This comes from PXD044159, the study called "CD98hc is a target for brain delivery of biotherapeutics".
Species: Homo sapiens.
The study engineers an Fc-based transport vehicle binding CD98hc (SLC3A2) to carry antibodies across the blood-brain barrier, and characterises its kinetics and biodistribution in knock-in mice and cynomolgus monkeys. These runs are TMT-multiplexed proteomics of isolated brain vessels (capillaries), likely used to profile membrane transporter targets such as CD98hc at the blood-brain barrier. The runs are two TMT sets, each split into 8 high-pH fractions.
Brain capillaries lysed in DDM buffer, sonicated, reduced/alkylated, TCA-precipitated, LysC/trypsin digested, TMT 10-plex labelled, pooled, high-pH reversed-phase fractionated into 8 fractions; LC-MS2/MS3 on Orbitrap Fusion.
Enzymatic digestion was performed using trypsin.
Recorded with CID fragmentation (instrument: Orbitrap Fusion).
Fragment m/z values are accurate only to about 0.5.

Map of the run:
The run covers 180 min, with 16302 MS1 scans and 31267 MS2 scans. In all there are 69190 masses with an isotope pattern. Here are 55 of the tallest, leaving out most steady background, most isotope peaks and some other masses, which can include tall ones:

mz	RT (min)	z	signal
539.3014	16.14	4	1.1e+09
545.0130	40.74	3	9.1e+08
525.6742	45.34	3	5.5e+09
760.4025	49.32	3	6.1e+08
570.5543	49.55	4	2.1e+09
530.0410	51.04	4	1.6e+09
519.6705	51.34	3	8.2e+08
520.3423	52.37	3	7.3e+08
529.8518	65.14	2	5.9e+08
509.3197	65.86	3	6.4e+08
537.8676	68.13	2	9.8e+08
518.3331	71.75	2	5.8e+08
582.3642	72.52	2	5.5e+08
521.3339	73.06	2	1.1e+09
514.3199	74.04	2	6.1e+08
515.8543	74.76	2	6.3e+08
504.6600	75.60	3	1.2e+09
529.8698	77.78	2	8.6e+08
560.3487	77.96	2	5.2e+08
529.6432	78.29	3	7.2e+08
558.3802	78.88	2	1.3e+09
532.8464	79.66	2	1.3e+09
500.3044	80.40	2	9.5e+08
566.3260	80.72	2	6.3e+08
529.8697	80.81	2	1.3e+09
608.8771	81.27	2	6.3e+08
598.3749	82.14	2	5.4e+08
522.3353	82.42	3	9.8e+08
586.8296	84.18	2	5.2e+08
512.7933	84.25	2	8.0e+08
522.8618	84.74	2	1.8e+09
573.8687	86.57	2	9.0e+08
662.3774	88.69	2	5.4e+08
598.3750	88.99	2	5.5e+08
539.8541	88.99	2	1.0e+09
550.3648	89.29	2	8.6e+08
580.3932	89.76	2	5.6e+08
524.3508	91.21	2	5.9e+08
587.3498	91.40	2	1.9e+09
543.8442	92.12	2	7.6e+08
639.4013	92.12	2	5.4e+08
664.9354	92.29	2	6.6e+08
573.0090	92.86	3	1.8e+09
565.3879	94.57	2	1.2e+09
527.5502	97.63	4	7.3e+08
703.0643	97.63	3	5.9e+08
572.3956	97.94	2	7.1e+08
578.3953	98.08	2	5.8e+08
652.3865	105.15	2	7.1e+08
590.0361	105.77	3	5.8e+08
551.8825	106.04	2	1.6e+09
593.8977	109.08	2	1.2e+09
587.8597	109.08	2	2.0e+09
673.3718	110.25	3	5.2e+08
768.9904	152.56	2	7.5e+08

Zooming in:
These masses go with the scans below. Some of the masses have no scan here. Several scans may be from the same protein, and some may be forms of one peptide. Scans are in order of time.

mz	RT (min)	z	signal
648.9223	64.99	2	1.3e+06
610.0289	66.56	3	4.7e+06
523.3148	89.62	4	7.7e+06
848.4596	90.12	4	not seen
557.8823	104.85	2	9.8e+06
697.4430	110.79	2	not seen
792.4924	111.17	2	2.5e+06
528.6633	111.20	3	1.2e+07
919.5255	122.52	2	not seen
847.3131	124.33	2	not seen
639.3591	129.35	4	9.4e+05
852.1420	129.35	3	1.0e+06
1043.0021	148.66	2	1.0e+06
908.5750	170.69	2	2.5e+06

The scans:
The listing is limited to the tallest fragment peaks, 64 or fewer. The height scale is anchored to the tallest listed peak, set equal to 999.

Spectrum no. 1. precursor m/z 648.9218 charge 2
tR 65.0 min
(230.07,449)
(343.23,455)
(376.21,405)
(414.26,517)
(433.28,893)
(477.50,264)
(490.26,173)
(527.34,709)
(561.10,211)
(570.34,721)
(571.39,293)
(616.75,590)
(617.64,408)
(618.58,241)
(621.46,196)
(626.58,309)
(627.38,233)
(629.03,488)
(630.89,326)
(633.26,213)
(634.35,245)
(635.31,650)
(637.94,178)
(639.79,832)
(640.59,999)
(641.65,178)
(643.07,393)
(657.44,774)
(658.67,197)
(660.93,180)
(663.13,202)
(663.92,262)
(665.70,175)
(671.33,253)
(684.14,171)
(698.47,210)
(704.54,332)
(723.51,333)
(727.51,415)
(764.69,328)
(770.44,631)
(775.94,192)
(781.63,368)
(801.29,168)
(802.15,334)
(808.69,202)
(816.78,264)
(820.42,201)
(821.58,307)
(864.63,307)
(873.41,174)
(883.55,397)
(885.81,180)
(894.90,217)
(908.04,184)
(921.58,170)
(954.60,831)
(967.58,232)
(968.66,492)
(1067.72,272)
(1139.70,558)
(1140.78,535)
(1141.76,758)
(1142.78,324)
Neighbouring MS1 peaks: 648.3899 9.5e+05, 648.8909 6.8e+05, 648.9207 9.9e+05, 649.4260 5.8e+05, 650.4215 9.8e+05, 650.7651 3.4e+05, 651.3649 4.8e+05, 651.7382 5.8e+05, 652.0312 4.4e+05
Peak annotations: y2 433.28 | precursor-H2O^2+ 639.79 | y7 954.60 | y4 657.44 | y3 570.34 | b3 527.34 | y5 770.44 | b2 414.26 | b1 343.23 | b5 727.51 | y1 376.21 | y6 883.55 | b6 864.63 | y3 iso1 571.39 | b7 921.58
Best candidate: (tmt)-IAIISHGK(tmt)
Assignment confidence: almost certain
Not ruled out: none close
Source protein: Phospholipid-transporting ATPase ABCA1 (ABCA1, O95477) (or a close relative)

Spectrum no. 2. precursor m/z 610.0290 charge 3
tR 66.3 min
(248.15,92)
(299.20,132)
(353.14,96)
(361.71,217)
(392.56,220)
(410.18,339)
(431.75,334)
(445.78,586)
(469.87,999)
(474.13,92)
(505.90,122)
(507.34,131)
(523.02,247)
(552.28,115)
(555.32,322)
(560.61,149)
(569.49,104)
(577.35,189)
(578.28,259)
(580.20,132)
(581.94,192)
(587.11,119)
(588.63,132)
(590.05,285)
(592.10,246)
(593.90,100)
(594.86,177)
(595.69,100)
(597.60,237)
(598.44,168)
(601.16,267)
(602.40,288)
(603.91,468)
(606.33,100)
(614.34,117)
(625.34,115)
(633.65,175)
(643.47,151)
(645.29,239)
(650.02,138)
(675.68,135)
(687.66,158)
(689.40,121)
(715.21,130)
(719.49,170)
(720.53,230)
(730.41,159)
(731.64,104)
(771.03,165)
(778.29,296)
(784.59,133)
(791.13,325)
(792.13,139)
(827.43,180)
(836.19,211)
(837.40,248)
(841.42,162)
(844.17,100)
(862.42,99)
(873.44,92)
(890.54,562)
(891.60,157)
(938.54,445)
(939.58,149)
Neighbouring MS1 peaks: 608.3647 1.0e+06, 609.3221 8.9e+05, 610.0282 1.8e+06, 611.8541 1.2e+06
Peak annotations: y9^2+ 469.87 | b7^2+ 445.78 | b7 890.54 | y9 938.54 | b6^2+ 410.18 | y12^2+ 602.40 | b9^2+ 523.02 | b13^2+ 720.53 | b5^2+ 361.71 | b15^2+ 827.43 | b14^2+ 771.03 | y8 841.42 | b7 iso1 891.60 | y9 iso1 939.58 | y7 784.59 | b4 625.34
Best candidate: (tmt)-RPAAPPAPGPGQLTLR
Assignment confidence: almost certain
Not ruled out: none close
Source protein: Synaptic vesicle membrane protein VAT-1 homolog (VAT1, Q99536)

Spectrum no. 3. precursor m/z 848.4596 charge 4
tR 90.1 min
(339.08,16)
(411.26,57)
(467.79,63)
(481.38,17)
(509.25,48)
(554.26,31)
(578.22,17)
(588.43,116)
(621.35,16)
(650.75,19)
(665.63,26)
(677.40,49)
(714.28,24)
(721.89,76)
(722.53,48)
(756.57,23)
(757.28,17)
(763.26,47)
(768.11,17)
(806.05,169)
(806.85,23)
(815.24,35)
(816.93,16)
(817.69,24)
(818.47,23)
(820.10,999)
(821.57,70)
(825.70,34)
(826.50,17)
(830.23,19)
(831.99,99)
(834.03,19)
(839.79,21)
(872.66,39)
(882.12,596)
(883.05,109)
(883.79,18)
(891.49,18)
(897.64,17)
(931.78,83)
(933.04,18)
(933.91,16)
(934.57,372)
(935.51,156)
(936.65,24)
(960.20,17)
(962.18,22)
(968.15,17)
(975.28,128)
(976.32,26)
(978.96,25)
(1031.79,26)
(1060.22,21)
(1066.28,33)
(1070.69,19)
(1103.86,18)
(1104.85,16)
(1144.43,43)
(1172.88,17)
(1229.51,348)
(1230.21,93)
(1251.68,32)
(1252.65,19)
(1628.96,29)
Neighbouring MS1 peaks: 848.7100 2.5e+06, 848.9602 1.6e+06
Peak annotations: y24^3+ 820.10 | y16^2+ 882.12 | b8 934.57 | y24^2+ 1229.51 | b16-H2O^2+ 806.05 | b8 iso1 935.51 | y18^2+ 975.28 | y16^3+ 588.43 | y17^2+ 931.78 | b7 821.57 | y22^3+ 763.26 | y22^2+ 1144.43 | b16^2+ 815.24 | y9 825.70 | y13 1251.68 | b4 554.26 | b16 1628.96 | y19^2+ 1031.79 | y20^2+ 1060.22 | y13 iso1 1252.65 | y9 iso1 826.50
Best candidate: (tmt)-GP(ox)PGPP(ox)GIP(ox)GPAGISVPGK(tmt)P(ox)GQQGPTGAP(ox)GPR
Assignment confidence: less likely
Not ruled out: (tmt)-GPP(ox)GPP(ox)GIP(ox)GPAGISVPGK(tmt)P(ox)GQQGP(ox)TGAPGPR [less likely]
Source protein: Collagen alpha-1(X) chain (COL10A1, Q03692), if the peptide is right

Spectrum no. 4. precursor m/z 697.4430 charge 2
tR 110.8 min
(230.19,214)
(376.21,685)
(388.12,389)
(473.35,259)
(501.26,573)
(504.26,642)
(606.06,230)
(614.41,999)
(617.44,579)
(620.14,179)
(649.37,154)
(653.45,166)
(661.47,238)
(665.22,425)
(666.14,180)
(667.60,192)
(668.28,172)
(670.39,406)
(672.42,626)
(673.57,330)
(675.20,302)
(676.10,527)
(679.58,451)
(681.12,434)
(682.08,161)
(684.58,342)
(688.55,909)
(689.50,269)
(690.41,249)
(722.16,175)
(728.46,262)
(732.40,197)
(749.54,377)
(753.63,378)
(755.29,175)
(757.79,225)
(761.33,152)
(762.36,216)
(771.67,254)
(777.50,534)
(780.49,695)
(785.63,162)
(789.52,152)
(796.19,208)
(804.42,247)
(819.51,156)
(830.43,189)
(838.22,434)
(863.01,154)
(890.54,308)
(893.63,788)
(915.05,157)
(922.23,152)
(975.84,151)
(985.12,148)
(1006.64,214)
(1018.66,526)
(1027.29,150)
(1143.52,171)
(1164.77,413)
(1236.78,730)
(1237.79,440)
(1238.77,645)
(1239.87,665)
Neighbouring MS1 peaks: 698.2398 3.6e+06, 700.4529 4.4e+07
Peak annotations: b4 614.41 | precursor-H2O^2+ 688.55 | y5 893.63 | y4 780.49 | y1 376.21 | y2 504.26 | y3 617.44 | b3 501.26 | b5 777.50 | b7 1018.66 | b2 388.12 | b6 890.54 | a3 473.35 | y6 1006.64
Best candidate: (tmt)-GTILYLQK(tmt)
Assignment confidence: almost certain
Not ruled out: none close
Source protein: PH and SEC7 domain-containing protein 2 (PSD2, Q9BQI7)

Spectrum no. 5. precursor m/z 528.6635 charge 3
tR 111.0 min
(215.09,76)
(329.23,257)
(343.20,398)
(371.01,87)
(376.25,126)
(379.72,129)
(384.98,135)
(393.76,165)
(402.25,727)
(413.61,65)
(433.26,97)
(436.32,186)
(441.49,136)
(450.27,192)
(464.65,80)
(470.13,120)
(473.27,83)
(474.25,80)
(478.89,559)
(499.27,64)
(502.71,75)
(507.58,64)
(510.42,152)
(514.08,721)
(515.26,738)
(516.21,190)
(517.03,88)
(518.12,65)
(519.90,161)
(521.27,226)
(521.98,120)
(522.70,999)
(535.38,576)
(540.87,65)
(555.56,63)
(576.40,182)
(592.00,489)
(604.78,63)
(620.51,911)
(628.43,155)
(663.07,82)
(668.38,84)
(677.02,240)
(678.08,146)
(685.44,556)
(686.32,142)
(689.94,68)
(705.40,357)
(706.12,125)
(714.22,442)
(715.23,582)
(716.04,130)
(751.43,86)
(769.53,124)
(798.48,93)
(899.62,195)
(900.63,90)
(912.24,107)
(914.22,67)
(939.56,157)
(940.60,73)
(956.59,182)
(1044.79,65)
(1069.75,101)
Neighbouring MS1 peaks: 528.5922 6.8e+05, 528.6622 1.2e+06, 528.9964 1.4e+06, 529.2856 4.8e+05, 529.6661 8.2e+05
Peak annotations: precursor-H2O^3+ 522.70 | b10^2+ 620.51 | y5 515.26 | y4 402.25 | b8^2+ 535.38 | b7^2+ 478.89 | y7 or b4 685.44 | b9^2+ 592.00 | b12^2+ 705.40 | b11^2+ 677.02 | y9 or b6 899.62 | y9^2+ or b6^2+ 450.27 | y5 iso1 516.21 | b7 956.59 | b5^2+ 393.76 | b7-NH3 939.56 | y6 628.43 | b6-H2O^2+ or y9-H2O^2+ 441.49 | b5-NH3 769.53 | b8 1069.75 | y8 798.48 | y2-NH3 215.09 | b7-NH3 iso1 940.60 | b2 499.27
Best candidate: (tmt)-IRGETLGIIGLGR
Assignment confidence: almost certain
Not ruled out: none close
Source protein: C-terminal-binding protein 1 (CTBP1, Q13363)

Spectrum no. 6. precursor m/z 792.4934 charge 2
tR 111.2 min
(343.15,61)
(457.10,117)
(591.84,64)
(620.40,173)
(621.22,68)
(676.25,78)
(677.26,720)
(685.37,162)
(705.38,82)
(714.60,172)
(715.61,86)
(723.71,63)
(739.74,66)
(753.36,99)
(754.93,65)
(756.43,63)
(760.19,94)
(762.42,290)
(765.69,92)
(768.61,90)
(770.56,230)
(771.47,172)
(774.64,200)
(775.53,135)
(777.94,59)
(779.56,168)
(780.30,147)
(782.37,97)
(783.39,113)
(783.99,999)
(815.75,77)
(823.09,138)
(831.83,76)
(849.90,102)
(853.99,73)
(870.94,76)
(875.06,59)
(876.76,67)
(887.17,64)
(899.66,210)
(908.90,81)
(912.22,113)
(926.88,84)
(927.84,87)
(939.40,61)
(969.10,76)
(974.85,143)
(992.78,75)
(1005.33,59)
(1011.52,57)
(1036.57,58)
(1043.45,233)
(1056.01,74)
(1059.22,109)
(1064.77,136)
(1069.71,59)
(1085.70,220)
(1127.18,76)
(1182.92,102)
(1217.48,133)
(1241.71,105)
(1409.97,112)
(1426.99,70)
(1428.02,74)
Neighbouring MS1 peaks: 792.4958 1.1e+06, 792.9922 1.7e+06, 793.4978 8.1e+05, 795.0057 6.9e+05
Same neutral mass as scan 5, in a different charge state and at about the same time. Recurring here: that scan's b8, b10^2+ and b11^2+.
Peak annotations: b11^2+ 677.26 | y11 1085.70 | y9 or b6 899.66 | b10^2+ 620.40 | b4 or y7 685.37 | precursor-H2O^2+ 783.39 | b12 1409.97 | y12 1241.71 | b9 1182.92 | b5-H2O 768.61 | b8 1069.71 | y10-NH3 1011.52
Best candidate: (tmt)-IRGETLGIIGLGR
Assignment confidence: almost certain
Not ruled out: none close
Source protein: C-terminal-binding protein 1 (CTBP1, Q13363)

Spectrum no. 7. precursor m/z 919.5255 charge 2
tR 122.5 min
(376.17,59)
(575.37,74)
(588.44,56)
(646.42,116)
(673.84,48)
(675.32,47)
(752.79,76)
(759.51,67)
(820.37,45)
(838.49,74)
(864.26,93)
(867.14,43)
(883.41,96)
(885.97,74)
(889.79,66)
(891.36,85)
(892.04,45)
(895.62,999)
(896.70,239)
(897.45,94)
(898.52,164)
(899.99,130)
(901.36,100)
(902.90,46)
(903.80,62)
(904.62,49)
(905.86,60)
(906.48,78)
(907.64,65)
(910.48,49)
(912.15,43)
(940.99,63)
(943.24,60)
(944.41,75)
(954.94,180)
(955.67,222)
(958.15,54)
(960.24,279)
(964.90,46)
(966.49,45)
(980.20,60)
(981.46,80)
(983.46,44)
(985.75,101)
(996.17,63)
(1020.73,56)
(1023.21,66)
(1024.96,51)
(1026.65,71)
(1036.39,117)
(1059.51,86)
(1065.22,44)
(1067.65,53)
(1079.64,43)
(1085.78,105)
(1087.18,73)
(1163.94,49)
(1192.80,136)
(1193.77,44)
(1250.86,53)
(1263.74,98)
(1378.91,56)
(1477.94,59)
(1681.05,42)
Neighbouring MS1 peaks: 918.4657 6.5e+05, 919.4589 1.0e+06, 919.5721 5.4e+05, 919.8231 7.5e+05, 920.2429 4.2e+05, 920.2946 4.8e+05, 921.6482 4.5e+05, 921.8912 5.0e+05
Peak annotations: b8 1192.80 | y4 646.42 | b9 1263.74 | y3 575.37 | b5 838.49 | y5 759.51 | y1 376.17 | y11 1477.94 | y10 1378.91 | b3 588.44 | y9 1250.86 | b4 675.32 | b6 966.49 | b5-H2O 820.37 | b8 iso1 1193.77 | b7 1079.64
Best candidate: (tmt)-MVQSYQLLAQAK(tmt)
Assignment confidence: highly likely
Not ruled out: none close
Source protein: Protein furry homolog-like (FRYL, O94915)

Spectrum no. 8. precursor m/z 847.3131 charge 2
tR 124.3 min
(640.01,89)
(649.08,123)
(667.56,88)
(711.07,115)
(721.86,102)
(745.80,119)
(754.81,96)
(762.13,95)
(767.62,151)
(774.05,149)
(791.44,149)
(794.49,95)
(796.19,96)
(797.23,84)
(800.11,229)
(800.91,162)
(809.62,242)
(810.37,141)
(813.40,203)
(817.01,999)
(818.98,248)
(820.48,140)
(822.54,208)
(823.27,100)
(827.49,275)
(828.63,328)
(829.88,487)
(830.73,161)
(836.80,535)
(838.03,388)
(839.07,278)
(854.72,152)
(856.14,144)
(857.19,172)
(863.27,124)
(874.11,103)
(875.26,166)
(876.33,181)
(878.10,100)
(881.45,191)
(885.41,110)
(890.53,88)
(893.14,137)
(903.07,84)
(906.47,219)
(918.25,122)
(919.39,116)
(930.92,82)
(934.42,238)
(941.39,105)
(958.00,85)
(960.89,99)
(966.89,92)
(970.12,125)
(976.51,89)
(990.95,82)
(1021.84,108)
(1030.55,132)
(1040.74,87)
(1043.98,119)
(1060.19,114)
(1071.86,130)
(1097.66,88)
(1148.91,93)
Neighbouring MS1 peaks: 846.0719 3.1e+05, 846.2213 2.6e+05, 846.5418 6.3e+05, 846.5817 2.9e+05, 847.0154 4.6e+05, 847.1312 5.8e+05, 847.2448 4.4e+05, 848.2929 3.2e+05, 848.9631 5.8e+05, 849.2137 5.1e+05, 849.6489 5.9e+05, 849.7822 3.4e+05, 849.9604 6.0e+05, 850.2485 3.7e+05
Peak annotations: no ion series assigned
Best candidate: no peptide assigned

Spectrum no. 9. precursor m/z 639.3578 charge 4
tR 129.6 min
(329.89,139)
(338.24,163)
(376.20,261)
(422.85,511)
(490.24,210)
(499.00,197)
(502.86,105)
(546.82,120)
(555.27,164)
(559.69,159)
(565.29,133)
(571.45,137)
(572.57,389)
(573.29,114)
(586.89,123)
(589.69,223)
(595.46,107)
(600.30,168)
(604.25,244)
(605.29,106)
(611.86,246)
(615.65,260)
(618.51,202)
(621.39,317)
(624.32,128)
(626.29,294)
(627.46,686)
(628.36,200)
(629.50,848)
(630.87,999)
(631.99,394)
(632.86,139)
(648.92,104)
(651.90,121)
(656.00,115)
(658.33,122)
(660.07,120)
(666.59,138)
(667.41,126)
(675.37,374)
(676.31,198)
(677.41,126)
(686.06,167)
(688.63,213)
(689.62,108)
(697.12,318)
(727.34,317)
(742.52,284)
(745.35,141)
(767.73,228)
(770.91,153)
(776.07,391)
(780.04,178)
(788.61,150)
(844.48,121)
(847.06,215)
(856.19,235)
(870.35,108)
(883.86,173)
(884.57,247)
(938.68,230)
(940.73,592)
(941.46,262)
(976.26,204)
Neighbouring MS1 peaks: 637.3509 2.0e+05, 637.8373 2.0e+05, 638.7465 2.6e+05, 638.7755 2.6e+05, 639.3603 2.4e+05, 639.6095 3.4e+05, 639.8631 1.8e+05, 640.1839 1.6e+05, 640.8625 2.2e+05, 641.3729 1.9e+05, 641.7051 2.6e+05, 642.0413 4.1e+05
Peak annotations: b10-H2O^2+ 629.50 | b16^2+ 940.73 | y13^2+ 776.07 | b3 572.57 | y4 675.37 | y11^2+ 697.12 | y1 376.20 | y3 604.25 | y14^2+ 856.19 | y2 490.24 | b17^2+ 976.26 | y4 iso1 676.31 | y7^2+ or y12^3+ 499.00 | b13^2+ 780.04 | b15^2+ 883.86 | b3-NH3 or y8^2+ 555.27 | y5 788.61 | b6 844.48 | y3 iso1 605.29
Best candidate: (tmt)-QTISNAC(cam)GTIGLIHAIANNK(tmt)
Assignment confidence: almost certain
Not ruled out: none close
Source protein: Ubiquitin carboxyl-terminal hydrolase isozyme L3 (UCHL3, P15374)

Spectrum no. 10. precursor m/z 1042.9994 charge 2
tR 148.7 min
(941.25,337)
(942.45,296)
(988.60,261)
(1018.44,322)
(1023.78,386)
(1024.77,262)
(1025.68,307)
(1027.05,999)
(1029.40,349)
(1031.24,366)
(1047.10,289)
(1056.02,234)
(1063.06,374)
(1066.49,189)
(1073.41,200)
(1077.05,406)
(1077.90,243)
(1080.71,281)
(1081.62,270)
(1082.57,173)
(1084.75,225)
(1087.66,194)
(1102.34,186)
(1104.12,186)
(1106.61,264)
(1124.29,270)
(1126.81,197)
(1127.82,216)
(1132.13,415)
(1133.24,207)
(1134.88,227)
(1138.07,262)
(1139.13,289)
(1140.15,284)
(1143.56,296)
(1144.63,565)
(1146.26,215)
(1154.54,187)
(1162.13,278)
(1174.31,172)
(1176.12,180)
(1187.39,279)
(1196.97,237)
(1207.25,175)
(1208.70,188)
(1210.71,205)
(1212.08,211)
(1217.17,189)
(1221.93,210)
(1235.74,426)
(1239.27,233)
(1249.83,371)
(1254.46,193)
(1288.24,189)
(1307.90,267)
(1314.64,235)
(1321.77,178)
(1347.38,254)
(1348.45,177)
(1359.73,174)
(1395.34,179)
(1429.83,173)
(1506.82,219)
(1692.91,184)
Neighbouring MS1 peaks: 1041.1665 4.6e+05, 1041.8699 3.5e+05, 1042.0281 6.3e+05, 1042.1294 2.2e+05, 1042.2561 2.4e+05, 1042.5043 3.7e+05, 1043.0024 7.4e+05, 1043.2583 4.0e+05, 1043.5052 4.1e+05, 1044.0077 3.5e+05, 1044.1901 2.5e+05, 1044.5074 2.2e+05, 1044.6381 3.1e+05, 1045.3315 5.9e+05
Peak annotations: no ion series assigned
Best candidate: no confident match

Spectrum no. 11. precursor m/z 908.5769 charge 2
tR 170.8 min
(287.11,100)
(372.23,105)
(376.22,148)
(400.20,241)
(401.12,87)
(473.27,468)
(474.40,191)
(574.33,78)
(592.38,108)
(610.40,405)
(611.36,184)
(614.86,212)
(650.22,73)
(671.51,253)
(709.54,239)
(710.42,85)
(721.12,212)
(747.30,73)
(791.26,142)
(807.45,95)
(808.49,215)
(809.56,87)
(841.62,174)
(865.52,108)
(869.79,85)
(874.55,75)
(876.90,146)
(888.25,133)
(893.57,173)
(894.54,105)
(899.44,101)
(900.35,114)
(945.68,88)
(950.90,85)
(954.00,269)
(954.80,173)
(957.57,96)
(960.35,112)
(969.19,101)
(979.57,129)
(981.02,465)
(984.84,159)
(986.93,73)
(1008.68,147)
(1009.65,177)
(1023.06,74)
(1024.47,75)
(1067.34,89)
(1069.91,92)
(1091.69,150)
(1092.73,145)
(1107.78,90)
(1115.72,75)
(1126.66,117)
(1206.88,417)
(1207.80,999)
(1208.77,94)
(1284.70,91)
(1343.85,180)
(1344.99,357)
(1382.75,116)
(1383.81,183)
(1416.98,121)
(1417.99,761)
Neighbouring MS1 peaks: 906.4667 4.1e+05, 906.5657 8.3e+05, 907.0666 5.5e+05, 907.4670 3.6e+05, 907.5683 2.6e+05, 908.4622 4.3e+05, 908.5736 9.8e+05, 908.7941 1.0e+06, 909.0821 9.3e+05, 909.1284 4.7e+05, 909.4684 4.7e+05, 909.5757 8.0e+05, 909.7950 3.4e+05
Peak annotations: y2 473.27 | b10 1206.88 | y3 610.40 | b2 400.20 | b6 808.49 | y2 iso1 474.40 | y3 iso1 611.36 | b11 1343.85 | b9 1091.69 | y1 376.22 | y7 1008.68 | y11 1416.98 | y3-H2O 592.38 | b7 865.52 | a2 372.23 | precursor-H2O^2+ 899.44 | b1 287.11 | y8 1107.78 | b6 iso1 809.56 | b2 iso1 401.12
Best candidate: (tmt)-GIPVLVGLLDHPK(tmt)
Assignment confidence: almost certain
Not ruled out: none close
Source protein: Catenin delta-1 (CTNND1, O60716)

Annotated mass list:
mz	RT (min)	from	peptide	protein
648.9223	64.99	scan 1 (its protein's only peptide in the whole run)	(tmt)-IAIISHGK(tmt)	ABCA1 (or a close relative) (rests on one peptide)
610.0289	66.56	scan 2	(tmt)-RPAAPPAPGPGQLTLR	VAT1
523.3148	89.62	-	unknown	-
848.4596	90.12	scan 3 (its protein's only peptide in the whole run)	(tmt)-GP(ox)PGPP(ox)GIP(ox)GPAGISVPGK(tmt)P(ox)GQQGPTGAP(ox)GPR (only a guess)	COL10A1, if the peptide is right (rests on one peptide)
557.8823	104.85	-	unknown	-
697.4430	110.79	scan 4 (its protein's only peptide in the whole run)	(tmt)-GTILYLQK(tmt)	PSD2 (rests on one peptide)
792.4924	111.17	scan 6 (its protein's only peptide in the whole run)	(tmt)-IRGETLGIIGLGR	CTBP1 (rests on one peptide)
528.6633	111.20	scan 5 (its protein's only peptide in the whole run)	(tmt)-IRGETLGIIGLGR	CTBP1 (rests on one peptide)
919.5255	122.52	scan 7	(tmt)-MVQSYQLLAQAK(tmt)	FRYL
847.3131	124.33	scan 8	unknown	-
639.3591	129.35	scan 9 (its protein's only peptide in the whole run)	(tmt)-QTISNAC(cam)GTIGLIHAIANNK(tmt)	UCHL3 (rests on one peptide)
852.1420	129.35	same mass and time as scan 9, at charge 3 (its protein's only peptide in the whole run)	(tmt)-QTISNAC(cam)GTIGLIHAIANNK(tmt)	UCHL3 (rests on one peptide)
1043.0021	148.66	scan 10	unknown	-
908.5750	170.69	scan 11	(tmt)-GIPVLVGLLDHPK(tmt)	CTNND1